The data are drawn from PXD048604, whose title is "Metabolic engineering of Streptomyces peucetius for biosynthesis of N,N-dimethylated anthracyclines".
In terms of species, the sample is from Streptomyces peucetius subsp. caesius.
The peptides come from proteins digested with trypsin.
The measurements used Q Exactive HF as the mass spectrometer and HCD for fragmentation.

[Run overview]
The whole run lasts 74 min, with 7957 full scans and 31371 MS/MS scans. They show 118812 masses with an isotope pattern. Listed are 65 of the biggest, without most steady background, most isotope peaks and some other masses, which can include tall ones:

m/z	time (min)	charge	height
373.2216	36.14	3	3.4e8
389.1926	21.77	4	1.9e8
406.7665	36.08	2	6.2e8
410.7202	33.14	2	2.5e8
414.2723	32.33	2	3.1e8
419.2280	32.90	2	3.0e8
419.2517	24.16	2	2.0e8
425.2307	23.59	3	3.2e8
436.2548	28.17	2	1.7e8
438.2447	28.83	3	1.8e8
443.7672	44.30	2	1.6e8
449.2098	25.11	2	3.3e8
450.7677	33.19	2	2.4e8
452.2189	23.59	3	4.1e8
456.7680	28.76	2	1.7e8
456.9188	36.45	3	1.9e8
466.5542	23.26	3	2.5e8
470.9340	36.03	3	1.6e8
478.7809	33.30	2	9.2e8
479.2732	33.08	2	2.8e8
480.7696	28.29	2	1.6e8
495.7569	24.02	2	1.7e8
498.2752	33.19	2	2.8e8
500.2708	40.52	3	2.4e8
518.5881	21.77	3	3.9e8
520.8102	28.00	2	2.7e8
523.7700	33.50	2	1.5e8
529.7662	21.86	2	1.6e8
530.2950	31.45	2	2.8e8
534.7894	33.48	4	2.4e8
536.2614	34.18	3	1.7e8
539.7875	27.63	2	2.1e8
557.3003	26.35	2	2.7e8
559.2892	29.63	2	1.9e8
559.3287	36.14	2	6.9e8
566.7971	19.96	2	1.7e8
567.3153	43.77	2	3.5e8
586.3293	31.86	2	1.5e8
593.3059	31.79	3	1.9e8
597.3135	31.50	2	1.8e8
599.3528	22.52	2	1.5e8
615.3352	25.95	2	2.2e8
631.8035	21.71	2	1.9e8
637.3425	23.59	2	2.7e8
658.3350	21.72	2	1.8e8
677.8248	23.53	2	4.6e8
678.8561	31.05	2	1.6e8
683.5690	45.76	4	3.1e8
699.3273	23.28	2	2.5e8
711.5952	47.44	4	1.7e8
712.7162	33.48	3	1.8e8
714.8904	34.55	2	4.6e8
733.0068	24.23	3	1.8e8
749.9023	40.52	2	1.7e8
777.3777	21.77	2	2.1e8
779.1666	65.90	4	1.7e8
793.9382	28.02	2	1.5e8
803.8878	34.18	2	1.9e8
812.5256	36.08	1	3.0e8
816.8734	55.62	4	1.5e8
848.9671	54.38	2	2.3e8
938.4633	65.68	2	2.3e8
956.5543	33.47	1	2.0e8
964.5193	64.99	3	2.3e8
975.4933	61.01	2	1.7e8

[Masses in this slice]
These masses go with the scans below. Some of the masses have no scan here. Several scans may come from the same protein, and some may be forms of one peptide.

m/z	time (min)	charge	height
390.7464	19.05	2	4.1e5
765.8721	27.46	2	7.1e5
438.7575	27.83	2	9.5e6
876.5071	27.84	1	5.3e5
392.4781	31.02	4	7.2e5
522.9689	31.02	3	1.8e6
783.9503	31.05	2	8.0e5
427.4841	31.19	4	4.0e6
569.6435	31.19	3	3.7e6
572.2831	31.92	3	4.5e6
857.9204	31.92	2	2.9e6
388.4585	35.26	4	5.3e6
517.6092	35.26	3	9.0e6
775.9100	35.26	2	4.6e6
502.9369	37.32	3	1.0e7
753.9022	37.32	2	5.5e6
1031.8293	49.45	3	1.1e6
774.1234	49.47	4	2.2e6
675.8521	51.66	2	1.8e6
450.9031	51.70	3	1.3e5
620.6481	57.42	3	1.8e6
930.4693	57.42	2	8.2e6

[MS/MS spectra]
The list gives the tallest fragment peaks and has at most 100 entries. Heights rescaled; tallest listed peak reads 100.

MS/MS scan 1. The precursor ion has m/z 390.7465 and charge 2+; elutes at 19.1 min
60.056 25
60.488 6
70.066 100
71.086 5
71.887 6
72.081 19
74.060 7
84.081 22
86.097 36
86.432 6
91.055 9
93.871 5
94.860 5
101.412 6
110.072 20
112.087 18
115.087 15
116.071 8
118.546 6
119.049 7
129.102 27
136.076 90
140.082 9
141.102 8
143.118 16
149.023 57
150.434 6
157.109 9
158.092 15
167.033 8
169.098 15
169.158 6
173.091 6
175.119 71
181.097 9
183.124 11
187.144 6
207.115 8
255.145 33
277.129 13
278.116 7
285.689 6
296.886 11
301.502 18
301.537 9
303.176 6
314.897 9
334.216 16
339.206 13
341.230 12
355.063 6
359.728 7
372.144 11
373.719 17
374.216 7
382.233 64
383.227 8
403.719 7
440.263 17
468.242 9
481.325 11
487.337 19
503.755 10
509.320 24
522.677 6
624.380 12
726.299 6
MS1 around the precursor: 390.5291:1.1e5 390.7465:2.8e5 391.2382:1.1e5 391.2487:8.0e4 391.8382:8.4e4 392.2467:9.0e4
Fragment annotation:
* 175.119 = y1 +R
* 440.263 = y4 +PAP
* 624.380 = y6 +AL
* 341.230 = b3 +RAL
* 509.320 = b5 +PA
* 157.109 = y1-H2O
* 158.092 = y1-NH3
* 255.145 = y2-NH3
* 481.325 = a5
* 382.233 = precursor-NH3++
* 70.066 = imm(P)
* 86.097 = imm(L/I)
* 112.087 = imm(R-NH3)
Rank 1: RALPAPR [high]

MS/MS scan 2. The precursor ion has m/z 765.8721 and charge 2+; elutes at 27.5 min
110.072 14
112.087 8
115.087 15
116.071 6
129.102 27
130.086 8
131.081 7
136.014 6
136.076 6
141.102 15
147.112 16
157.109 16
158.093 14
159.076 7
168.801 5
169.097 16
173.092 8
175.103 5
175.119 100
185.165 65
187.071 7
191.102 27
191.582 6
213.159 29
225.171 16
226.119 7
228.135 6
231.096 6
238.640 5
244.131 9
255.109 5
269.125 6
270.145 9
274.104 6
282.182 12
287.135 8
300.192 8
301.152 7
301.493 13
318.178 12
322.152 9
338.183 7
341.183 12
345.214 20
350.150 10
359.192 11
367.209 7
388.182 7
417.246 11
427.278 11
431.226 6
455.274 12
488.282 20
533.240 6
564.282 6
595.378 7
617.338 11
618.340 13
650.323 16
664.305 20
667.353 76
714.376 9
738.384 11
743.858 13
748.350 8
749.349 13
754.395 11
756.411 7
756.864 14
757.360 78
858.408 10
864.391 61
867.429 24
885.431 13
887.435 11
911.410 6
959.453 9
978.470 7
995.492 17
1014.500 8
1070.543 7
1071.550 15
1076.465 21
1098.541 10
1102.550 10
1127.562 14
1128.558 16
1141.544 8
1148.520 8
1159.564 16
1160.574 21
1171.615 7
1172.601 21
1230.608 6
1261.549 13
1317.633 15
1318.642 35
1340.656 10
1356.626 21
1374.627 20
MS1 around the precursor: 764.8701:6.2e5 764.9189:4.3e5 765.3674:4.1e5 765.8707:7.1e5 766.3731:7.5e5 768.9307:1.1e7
Fragment annotation:
* 175.119 = y1 +R
* 664.305 = y5
* 864.391 = y7 +AE
* 1076.465 = y9 +PD
* 1261.549 = y11 +NA
* 1374.627 = y12 +L
* 455.274 = b4
* 667.353 = b6 +PD
* 738.384 = b7 +A
* 867.429 = b8 +E
* 995.492 = b9 +Q
* 1356.626 = b12 +MTE
* 157.109 = y1-H2O
* 158.093 = y1-NH3
* 287.135 = y2-NH3
* 388.182 = y3-NH3
* 367.209 = b3-NH3
* 650.323 = b6-NH3
* 978.470 = b9-NH3
* 427.278 = a4
* 756.864 = precursor-H2O++
* 757.360 = precursor-NH3++
* 112.087 = imm(R-NH3)
Rank 1: RLNAPDAEQMTER [high]

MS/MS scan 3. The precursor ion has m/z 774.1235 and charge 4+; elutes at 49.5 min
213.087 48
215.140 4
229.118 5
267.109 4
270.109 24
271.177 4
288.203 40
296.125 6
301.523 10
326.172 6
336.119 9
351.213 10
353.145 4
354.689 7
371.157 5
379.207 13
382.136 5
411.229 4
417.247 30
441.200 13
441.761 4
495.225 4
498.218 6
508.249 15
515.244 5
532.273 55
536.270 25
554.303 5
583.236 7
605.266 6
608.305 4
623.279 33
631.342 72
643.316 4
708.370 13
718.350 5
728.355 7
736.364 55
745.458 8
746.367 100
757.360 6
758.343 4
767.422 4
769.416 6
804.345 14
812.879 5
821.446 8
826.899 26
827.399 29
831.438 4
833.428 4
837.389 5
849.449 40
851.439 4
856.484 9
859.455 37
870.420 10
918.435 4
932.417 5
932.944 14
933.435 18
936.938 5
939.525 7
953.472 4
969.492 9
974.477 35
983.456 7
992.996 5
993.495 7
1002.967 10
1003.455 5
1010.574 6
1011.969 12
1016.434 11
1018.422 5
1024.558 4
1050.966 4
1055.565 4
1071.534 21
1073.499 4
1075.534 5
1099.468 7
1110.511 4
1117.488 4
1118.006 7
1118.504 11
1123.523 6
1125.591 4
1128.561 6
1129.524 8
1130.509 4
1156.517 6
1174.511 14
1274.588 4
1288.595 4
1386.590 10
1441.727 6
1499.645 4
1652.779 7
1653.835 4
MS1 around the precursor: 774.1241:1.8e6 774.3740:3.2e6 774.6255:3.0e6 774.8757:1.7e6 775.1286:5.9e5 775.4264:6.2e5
Fragment annotation:
* 288.203 = y2 +LR
* 417.247 = y3 +E
* 532.273 = y4 +D
* 631.342 = y5 +V
* 746.367 = y6 +D
* 859.455 = y7 +L
* 974.477 = y8 +D
* 1071.534 = y9 +P
* 536.270 = y9++
* 1128.561 = y10 +G
* 379.207 = b4
* 508.249 = b5 +E
* 623.279 = b6 +D
* 736.364 = b7 +I
* 849.449 = b8 +L
* 1075.534 = b10 +PE
* 1652.779 = b14
* 826.899 = b14++
* 932.944 = b16++ +PD
* 983.456 = b17++ +T
* 1011.969 = b18++ +G
* 1118.006 = b20++ +PD
* 271.177 = y2-NH3
* 515.244 = y4-NH3
* 728.355 = y6-H2O
* 936.938 = y16-NH3++
* 605.266 = b6-H2O
* 718.350 = b7-H2O
* 831.438 = b8-H2O
* 1002.967 = b18-H2O++
* 1003.455 = b18-NH3++
* 351.213 = a4
* 708.370 = a7
* 213.087 = internal-PD
* 229.118 = internal-DI
* 267.109 = internal-HE
* 270.109 = internal-GPD
* 326.172 = internal-PDL
* 371.157 = internal-PDTG
* 382.136 = internal-HED
* 441.200 = internal-PDLD
* 583.236 = internal-PDTGPD
* 827.399 = b14++ isotope
* 1118.504 = b20++ isotope
Rank 1: LGAHEDILPEERYEPDTGPDLDVDELR [high]

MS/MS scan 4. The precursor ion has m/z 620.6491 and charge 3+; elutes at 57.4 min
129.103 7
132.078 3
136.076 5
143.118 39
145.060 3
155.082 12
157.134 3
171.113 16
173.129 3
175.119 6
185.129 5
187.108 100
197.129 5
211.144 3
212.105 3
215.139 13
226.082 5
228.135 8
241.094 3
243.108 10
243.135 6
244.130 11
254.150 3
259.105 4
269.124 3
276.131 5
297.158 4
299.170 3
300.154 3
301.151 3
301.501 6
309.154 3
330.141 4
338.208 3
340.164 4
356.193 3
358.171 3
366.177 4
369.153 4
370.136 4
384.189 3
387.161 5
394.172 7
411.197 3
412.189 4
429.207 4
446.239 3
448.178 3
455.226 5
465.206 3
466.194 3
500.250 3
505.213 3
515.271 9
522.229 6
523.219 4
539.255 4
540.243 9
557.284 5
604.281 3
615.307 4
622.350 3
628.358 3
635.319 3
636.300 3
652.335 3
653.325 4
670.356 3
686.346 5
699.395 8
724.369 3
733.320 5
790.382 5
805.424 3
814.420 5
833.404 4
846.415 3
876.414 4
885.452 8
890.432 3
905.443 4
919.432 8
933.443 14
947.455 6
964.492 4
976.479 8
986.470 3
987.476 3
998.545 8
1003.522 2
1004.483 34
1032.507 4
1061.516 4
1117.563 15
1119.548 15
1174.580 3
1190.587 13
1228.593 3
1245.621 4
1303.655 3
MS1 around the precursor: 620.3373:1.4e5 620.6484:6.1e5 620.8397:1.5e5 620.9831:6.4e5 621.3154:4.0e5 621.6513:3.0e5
Fragment annotation:
* 187.108 = y2 +PA
* 244.130 = y3 +G
* 301.151 = y4 +G
* 358.171 = y5 +G
* 790.382 = y8 +REF
* 919.432 = y9 +E
* 1032.507 = y10 +L
* 1119.548 = y11 +S
* 1190.587 = y12 +A
* 1303.655 = y13 +I
* 652.335 = y13++
* 171.113 = b2 +GL
* 228.135 = b3 +G
* 429.207 = b5 +SN
* 670.356 = b7 +QI
* 297.158 = b4-H2O
* 411.197 = b5-H2O
* 412.189 = b5-NH3
* 539.255 = b6-H2O
* 540.243 = b6-NH3
* 653.325 = b7-NH3
* 724.369 = b8-NH3
* 143.118 = a2
* 145.060 = internal-GS
* 155.082 = internal-GP
* 157.134 = internal-IA-CO
* 185.129 = internal-IA
* 212.105 = internal-GGP
* 215.139 = internal-LE-CO
* 241.094 = internal-GSN-H2O
* 243.108 = internal-NQ
* 243.135 = internal-LE
* 259.105 = internal-GSN
* 269.124 = internal-GGGP
* 330.141 = internal-SNQ
* 356.193 = internal-NQI
* 387.161 = internal-GSNQ
Rank 1: GLGSNQIASLEREFGGGPA [high]

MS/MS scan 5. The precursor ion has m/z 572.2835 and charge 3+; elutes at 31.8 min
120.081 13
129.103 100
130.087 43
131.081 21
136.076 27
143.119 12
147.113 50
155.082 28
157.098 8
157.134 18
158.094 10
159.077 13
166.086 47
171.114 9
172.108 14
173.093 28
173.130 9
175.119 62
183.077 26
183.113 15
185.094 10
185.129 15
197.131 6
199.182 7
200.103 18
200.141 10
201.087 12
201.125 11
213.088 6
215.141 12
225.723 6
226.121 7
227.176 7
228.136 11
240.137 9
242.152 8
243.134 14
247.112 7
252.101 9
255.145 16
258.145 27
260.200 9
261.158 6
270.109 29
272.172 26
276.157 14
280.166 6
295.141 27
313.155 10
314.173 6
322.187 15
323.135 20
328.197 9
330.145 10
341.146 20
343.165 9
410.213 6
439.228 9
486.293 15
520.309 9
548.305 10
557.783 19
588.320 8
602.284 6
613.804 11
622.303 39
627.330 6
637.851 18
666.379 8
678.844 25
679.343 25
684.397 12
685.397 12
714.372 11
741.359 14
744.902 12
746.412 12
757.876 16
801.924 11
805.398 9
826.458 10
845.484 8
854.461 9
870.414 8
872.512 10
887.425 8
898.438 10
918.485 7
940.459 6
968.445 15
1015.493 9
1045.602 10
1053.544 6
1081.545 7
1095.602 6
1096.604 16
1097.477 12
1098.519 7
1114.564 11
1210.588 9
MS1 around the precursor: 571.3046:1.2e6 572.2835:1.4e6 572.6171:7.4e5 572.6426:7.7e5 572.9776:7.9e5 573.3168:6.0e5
Fragment annotation:
* 147.113 = y1 +K
* 276.157 = y2 +E
* 602.284 = y4 +YY
* 887.425 = y6 +RE
* 1015.493 = y7 +Q
* 1114.564 = y8 +V
* 557.783 = y8++
* 622.303 = y9++ +E
* 678.844 = y10++ +L
* 714.372 = y11++ +A
* 757.876 = y12++ +S
* 201.087 = b2 +EA
* 129.103 = y1-H2O
* 130.087 = y1-NH3
* 258.145 = y2-H2O
* 870.414 = y6-NH3
* 183.077 = b2-H2O
* 270.109 = b3-H2O
* 341.146 = b4-H2O
* 173.093 = a2
* 314.173 = internal-ALE
* 136.076 = imm(Y)
* 679.343 = y10++ isotope
Rank 1: EASALEVQREYYEK [high]
Source protein: Pup--protein ligase (pafA, A0ABY6I4L8)

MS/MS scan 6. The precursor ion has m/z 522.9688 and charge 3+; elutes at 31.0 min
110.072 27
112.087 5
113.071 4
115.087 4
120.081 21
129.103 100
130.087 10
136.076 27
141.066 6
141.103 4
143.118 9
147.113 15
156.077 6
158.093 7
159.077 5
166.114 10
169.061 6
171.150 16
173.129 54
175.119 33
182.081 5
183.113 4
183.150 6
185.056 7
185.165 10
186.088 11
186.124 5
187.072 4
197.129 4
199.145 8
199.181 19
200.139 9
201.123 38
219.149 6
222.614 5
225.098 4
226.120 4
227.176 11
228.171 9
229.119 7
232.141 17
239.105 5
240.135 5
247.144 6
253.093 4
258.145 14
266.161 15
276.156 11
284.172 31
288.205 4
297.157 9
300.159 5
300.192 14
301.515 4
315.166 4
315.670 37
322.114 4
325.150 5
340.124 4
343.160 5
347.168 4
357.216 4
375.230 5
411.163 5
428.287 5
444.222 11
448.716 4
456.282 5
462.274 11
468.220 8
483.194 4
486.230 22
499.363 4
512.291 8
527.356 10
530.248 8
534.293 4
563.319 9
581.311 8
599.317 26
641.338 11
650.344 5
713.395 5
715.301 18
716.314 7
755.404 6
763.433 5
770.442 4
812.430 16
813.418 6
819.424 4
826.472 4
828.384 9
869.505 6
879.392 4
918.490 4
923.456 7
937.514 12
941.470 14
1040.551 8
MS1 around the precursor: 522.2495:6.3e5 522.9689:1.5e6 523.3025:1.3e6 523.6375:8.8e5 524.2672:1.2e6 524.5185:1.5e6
Fragment annotation:
* 147.113 = y1 +K
* 284.172 = y2 +H
* 486.230 = y4 +SD
* 599.317 = y5 +I
* 300.159 = y5++
* 755.404 = y7 +GV
* 812.430 = y8 +G
* 941.470 = y9 +E
* 228.171 = b2 +VK
* 428.287 = b4 +SI
* 527.356 = b5 +V
* 869.505 = b9
* 129.103 = y1-H2O
* 130.087 = y1-NH3
* 266.161 = y2-H2O
* 468.220 = y4-H2O
* 581.311 = y5-H2O
* 923.456 = y9-H2O
* 499.363 = a5
* 300.192 = internal-SIV
* 322.114 = internal-SDH-H2O
* 340.124 = internal-SDH
* 343.160 = internal-VEGG
* 357.216 = internal-GVIS
* 110.072 = imm(H)
Rank 1: VKSIVVEGGVISDHK [high]

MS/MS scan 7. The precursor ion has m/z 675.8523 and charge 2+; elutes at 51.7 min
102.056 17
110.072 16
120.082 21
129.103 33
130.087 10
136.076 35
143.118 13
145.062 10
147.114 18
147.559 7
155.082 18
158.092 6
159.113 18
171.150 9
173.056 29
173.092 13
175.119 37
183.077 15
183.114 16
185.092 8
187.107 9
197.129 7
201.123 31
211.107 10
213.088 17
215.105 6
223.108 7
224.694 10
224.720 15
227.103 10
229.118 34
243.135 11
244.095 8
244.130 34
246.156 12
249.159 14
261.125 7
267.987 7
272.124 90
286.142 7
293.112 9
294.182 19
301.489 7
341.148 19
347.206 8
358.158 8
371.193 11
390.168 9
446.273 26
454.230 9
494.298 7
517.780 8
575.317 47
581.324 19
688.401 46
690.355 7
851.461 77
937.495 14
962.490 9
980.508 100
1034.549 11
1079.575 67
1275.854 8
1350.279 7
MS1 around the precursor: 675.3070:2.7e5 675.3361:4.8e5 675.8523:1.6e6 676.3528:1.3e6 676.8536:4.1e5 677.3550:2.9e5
Fragment annotation:
* 175.119 = y1 +R
* 246.156 = y2 +A
* 347.206 = y3 +T
* 446.273 = y4 +V
* 575.317 = y5 +E
* 688.401 = y6 +L
* 851.461 = y7 +Y
* 980.508 = y8 +E
* 1079.575 = y9 +V
* 173.056 = b2 +DG
* 272.124 = b3 +V
* 371.193 = b4 +V
* 158.092 = y1-NH3
* 962.490 = y8-H2O
* 145.062 = a2
* 244.130 = a3
* 155.082 = internal-TA-H2O
* 173.092 = internal-TA
* 183.114 = internal-VT-H2O
* 201.123 = internal-VT
* 211.107 = internal-VE-H2O
* 229.118 = internal-VE
* 243.135 = internal-LE
* 293.112 = internal-EY
* 102.056 = imm(E)
* 136.076 = imm(Y)
Rank 1: DGVVEYLEVTAR [high]

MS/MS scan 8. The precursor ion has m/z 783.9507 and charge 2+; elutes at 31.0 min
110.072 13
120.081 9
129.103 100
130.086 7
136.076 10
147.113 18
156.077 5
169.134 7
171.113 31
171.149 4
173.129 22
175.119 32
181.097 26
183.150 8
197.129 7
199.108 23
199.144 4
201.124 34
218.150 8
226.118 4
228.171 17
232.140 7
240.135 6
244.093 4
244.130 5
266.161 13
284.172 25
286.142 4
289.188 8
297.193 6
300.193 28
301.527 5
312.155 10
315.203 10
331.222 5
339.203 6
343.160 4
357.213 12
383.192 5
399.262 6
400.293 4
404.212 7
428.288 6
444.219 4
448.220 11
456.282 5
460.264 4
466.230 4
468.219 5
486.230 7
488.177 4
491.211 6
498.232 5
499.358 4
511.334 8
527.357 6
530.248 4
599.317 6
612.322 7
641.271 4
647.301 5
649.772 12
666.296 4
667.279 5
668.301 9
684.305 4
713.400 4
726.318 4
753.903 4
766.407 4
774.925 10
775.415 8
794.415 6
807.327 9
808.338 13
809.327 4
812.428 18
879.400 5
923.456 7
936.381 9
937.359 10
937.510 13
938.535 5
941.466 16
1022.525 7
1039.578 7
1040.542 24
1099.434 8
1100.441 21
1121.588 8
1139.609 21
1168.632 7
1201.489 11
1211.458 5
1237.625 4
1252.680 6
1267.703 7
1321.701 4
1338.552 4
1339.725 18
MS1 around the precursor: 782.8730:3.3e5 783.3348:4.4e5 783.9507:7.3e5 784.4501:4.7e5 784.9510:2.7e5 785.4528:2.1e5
The same neutral mass as scan 6, at another charge and at about the same time. Shared peaks include that scan's b4, b5, y1, y2, y4, y5, y8 and y9.
Fragment annotation:
* 147.113 = y1 +K
* 284.172 = y2 +H
* 486.230 = y4 +SD
* 599.317 = y5 +I
* 812.428 = y8 +GGV
* 941.466 = y9 +E
* 1040.542 = y10 +V
* 1139.609 = y11 +V
* 1339.725 = y13 +SI
* 228.171 = b2 +VK
* 315.203 = b3 +S
* 428.288 = b4 +I
* 527.357 = b5 +V
* 129.103 = y1-H2O
* 130.086 = y1-NH3
* 266.161 = y2-H2O
* 468.219 = y4-H2O
* 794.415 = y8-H2O
* 923.456 = y9-H2O
* 1022.525 = y10-H2O
* 1121.588 = y11-H2O
* 297.193 = b3-H2O
* 400.293 = a4
* 499.358 = a5
* 244.093 = internal-EGG
* 286.142 = internal-VEG
* 300.193 = internal-SIV
* 343.160 = internal-VEGG
* 357.213 = internal-GVIS
* 399.262 = internal-SIVV
* 110.072 = imm(H)
Rank 1: VKSIVVEGGVISDHK [high]

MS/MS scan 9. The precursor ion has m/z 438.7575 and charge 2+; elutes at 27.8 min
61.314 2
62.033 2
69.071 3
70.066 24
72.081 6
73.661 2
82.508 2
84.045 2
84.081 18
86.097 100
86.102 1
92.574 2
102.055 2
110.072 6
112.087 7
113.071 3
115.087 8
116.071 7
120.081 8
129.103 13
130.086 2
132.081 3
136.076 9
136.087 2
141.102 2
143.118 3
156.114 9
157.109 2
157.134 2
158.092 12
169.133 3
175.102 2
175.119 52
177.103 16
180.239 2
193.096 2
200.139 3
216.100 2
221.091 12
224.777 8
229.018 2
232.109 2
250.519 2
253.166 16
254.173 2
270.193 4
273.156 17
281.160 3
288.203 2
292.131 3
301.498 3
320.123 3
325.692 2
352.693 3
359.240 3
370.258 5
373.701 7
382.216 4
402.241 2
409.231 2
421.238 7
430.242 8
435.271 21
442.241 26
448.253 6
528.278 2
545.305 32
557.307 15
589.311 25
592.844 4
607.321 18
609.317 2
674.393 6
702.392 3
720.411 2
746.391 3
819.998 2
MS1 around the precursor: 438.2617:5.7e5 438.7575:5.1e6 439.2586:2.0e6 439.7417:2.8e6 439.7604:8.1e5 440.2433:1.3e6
Fragment annotation:
* 175.119 = y1 +R
* 288.203 = y2 +I
* 435.271 = y3 +F
* 607.321 = y5 +GD
* 382.216 = y6++ +R
* 270.193 = b2 +LR
* 442.241 = b4 +GD
* 589.311 = b5 +F
* 702.392 = b6 +I
* 157.109 = y1-H2O
* 158.092 = y1-NH3
* 746.391 = y6-NH3
* 373.701 = y6-NH3++
* 253.166 = b2-NH3
* 430.242 = precursor-NH3++
* 320.123 = internal-GDF
* 86.097 = imm(L/I)
* 112.087 = imm(R-NH3)
* 120.081 = imm(F)
Rank 1: LRGDFIR [high]
Source protein: Pup--protein ligase (pafA, A0ABY6I4L8)

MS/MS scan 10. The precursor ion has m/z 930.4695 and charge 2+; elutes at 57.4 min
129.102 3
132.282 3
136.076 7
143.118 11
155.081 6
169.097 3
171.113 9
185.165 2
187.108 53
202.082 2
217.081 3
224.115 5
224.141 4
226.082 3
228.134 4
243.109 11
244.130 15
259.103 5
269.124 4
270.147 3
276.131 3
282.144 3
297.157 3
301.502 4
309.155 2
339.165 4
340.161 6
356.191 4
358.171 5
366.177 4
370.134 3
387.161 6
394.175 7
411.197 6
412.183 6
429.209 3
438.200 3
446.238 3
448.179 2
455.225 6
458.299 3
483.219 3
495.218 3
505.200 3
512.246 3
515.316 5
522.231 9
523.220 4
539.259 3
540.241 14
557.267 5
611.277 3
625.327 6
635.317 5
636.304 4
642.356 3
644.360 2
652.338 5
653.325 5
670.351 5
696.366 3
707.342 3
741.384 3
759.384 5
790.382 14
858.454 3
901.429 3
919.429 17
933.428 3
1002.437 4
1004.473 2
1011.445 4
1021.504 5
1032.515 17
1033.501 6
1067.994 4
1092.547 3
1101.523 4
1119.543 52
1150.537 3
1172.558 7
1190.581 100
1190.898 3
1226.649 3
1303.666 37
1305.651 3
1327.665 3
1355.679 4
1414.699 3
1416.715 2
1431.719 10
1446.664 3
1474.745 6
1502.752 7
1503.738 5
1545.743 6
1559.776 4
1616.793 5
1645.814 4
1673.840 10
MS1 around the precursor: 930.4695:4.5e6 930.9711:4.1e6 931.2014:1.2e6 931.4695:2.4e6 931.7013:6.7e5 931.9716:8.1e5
Same neutral mass as scan 4, in a different charge state and at about the same time. Recurring here: that scan's y5, y8, y9, y10, y11, y12, y13 and y13++.
Fragment annotation:
* 187.108 = y2 +PA
* 244.130 = y3 +G
* 358.171 = y5 +GG
* 790.382 = y8 +REF
* 919.429 = y9 +E
* 1032.515 = y10 +L
* 1119.543 = y11 +S
* 1190.581 = y12 +A
* 1303.666 = y13 +I
* 652.338 = y13++
* 1431.719 = y14 +Q
* 171.113 = b2 +GL
* 228.134 = b3 +G
* 429.209 = b5 +SN
* 557.267 = b6 +Q
* 670.351 = b7 +I
* 741.384 = b8 +A
* 1226.649 = b12
* 1355.679 = b13 +E
* 1502.752 = b14 +F
* 1559.776 = b15 +G
* 1616.793 = b16 +G
* 1673.840 = b17 +G
* 169.097 = y2-H2O
* 1101.523 = y11-H2O
* 1172.558 = y12-H2O
* 1414.699 = y14-NH3
* 297.157 = b4-H2O
* 411.197 = b5-H2O
* 412.183 = b5-NH3
* 539.259 = b6-H2O
* 540.241 = b6-NH3
* 653.325 = b7-NH3
* 143.118 = a2
* 642.356 = a7
* 155.081 = internal-GP
* 202.082 = internal-SN
* 243.109 = internal-NQ
* 259.103 = internal-GSN
* 269.124 = internal-GGGP
* 356.191 = internal-NQI
* 387.161 = internal-GSNQ
Rank 1: GLGSNQIASLEREFGGGPA [high]
Looks chimeric with: VLDSAIANAAHNYDHSDASSLFISEAYVDEGPTLK (4+, m/z 930.95): y4 458.299, y5 515.316, y6 644.360, y7 759.384, y8 858.454

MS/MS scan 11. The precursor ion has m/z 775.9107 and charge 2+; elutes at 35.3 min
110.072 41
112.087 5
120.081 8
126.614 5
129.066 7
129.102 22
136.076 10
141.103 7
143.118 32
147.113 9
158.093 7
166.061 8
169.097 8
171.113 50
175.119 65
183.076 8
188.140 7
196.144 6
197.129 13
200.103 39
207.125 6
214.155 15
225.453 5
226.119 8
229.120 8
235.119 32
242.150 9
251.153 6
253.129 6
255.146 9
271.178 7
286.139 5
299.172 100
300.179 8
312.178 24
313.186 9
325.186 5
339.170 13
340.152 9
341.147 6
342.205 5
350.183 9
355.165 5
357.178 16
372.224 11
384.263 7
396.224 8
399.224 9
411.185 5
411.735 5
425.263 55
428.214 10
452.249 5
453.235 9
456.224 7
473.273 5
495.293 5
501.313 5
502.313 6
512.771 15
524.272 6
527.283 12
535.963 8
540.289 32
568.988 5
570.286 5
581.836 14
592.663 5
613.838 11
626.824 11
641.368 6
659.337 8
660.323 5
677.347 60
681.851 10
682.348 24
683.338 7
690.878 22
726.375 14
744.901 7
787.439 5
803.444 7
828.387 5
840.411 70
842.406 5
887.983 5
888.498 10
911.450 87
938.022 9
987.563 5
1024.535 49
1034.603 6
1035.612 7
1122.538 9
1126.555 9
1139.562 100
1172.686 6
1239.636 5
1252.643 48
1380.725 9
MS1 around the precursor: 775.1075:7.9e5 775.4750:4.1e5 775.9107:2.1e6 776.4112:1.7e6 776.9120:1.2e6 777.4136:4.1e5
Fragment annotation:
* 175.119 = y1 +R
* 312.178 = y2 +H
* 425.263 = y3 +I
* 540.289 = y4 +D
* 677.347 = y5 +H
* 840.411 = y6 +Y
* 911.450 = y7 +A
* 456.224 = y7++
* 1024.535 = y8 +L
* 512.771 = y8++
* 1139.562 = y9 +D
* 570.286 = y9++
* 1252.643 = y10 +I
* 626.824 = y10++
* 726.375 = y12++ +AQ
* 171.113 = b2 +VA
* 299.172 = b3 +Q
* 527.283 = b5 +ID
* 1126.555 = b10
* 1239.636 = b11 +I
* 158.093 = y1-NH3
* 659.337 = y5-H2O
* 660.323 = y5-NH3
* 1122.538 = y9-NH3
* 681.851 = y11-H2O++
* 682.348 = y11-NH3++
* 143.118 = a2
* 271.178 = a3
* 200.103 = internal-AQ
* 214.155 = internal-QI-CO
* 229.120 = internal-ID
* 242.150 = internal-QI
* 251.153 = internal-IH
* 313.186 = internal-AQI
* 342.205 = internal-IDL
* 357.178 = internal-QID
* 428.214 = internal-AQID
* 110.072 = imm(H)
* 112.087 = imm(R-NH3)
* 136.076 = imm(Y)
Rank 1: VAQIDLAYHDIHR [high]
Source protein: Pup--protein ligase (pafA, A0ABY6I4L8)

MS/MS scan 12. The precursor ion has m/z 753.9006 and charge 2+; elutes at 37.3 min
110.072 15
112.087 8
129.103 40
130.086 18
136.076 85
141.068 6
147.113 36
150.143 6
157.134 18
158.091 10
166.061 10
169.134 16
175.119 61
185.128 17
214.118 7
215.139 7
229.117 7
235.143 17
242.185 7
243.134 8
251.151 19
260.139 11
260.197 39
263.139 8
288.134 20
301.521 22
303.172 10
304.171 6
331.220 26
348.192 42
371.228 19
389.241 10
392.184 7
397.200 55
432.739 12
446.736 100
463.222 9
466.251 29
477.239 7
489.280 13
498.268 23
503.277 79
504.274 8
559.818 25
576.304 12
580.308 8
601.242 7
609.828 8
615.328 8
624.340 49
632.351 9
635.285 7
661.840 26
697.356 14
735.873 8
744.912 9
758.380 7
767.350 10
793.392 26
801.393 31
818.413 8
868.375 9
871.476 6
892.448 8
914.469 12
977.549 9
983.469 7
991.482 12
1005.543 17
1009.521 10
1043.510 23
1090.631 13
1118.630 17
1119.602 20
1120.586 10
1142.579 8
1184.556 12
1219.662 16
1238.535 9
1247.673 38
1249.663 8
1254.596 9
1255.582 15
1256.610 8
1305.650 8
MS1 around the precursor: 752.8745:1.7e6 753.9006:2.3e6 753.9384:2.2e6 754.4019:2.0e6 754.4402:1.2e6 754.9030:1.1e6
Fragment annotation:
* 175.119 = y1 +R
* 331.220 = y2 +R
* 632.351 = y5 +ATE
* 818.413 = y7 +GE
* 466.251 = y8++ +I
* 580.308 = y10++ +VE
* 661.840 = y11++ +Y
* 697.356 = y12++ +A
* 185.128 = b2 +LA
* 348.192 = b3 +Y
* 576.304 = b5 +VE
* 158.091 = y1-NH3
* 615.328 = y5-NH3
* 801.393 = y7-NH3
* 914.469 = y8-NH3
* 1043.510 = y9-NH3
* 1142.579 = y10-NH3
* 1305.650 = y11-NH3
* 157.134 = a2
* 392.184 = internal-YVE
* 463.222 = internal-AYVE
* 112.087 = imm(R-NH3)
* 136.076 = imm(Y)
Rank 1: LAYVEIGEATERR [high]
Looks chimeric with: RVVGEHDVLIEIK (2+, m/z 753.94): y1 147.113, y2 260.197, y3 389.241, b7 793.392, b9 1005.543, b10 1118.630, b11 1247.673

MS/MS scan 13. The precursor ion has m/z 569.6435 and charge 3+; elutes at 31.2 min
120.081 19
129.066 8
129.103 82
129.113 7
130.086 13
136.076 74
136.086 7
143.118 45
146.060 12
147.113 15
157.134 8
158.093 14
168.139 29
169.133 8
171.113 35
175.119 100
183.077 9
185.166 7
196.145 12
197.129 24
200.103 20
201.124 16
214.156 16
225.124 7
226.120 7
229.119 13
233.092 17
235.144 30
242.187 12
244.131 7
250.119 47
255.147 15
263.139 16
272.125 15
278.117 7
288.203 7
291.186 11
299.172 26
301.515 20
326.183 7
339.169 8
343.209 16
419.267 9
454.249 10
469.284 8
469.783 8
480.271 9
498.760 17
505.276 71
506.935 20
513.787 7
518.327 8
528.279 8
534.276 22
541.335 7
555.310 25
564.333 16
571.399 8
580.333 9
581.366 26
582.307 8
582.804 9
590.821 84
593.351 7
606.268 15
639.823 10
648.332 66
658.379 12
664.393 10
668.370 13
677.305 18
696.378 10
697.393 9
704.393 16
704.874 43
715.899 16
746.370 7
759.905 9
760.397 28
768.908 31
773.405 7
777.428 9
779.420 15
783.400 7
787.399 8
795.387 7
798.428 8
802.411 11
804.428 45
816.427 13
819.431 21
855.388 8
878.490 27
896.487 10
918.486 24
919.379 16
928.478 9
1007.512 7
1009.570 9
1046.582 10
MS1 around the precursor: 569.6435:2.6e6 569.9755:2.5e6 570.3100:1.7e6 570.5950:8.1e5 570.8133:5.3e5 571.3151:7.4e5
Compared with scan 11, this peptide measures about 156.10 Da heavier. Shared peaks include scan 11's b2, b3 and y1. Moved by the same mass, divided by the ion's charge: scan 11's y3 to 581.366 (y4 here), y7++ to 534.276 (y8++ here), y8++ to 590.821 (y9++ here), y9++ to 648.332 (y10++ here), y10++ to 704.874 (y11++ here).
Fragment annotation:
* 175.119 = y1 +R
* 581.366 = y4 +IHR
* 291.186 = y4++
* 498.760 = y7++ +YHD
* 534.276 = y8++ +A
* 590.821 = y9++ +L
* 648.332 = y10++ +D
* 704.874 = y11++ +I
* 768.908 = y12++ +Q
* 804.428 = y13++ +A
* 171.113 = b2 +VA
* 299.172 = b3 +Q
* 158.093 = y1-NH3
* 564.333 = y4-NH3
* 816.427 = y6-NH3
* 582.307 = y9-NH3++
* 639.823 = y10-NH3++
* 759.905 = y12-H2O++
* 760.397 = y12-NH3++
* 143.118 = a2
* 129.113 = imm(R)
* 136.076 = imm(Y)
* 582.804 = y9-NH3++ isotope
Rank 1: VAQIDLAYHDIHRR [high]
Source protein: Pup--protein ligase (pafA, A0ABY6I4L8)
Looks chimeric with: NYDGVLKVDGEVGSKK (3+, m/z 569.97): y1 147.113, y5 518.327, y7 704.393, y9 918.486, y10 1046.582

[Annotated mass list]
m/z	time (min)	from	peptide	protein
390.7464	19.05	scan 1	RALPAPR	-
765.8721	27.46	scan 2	RLNAPDAEQMTER	-
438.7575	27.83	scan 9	LRGDFIR	pafA
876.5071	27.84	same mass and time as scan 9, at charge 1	LRGDFIR	pafA
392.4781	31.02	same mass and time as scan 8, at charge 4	VKSIVVEGGVISDHK	-
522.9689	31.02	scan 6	VKSIVVEGGVISDHK	-
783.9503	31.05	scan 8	VKSIVVEGGVISDHK	-
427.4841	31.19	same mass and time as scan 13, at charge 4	VAQIDLAYHDIHRR	pafA
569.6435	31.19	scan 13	VAQIDLAYHDIHRR	pafA
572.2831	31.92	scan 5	EASALEVQREYYEK	pafA
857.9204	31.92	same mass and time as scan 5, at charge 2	EASALEVQREYYEK	pafA
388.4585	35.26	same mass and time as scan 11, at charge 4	VAQIDLAYHDIHR	pafA
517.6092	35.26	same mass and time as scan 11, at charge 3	VAQIDLAYHDIHR	pafA
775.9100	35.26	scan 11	VAQIDLAYHDIHR	pafA
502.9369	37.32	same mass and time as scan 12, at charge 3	LAYVEIGEATERR	-
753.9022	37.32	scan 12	LAYVEIGEATERR	-
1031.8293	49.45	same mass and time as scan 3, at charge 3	LGAHEDILPEERYEPDTGPDLDVDELR	-
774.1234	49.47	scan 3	LGAHEDILPEERYEPDTGPDLDVDELR	-
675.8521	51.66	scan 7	DGVVEYLEVTAR	-
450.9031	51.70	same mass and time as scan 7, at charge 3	DGVVEYLEVTAR	-
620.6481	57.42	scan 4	GLGSNQIASLEREFGGGPA	-
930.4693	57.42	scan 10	GLGSNQIASLEREFGGGPA	-

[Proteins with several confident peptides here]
- Scans 5, 9, 11 and 13: 4 peptides of Pup--protein ligase (pafA, A0ABY6I4L8). These scans cover residues 272-285, 351-364 and 401-407 of its 453 residues.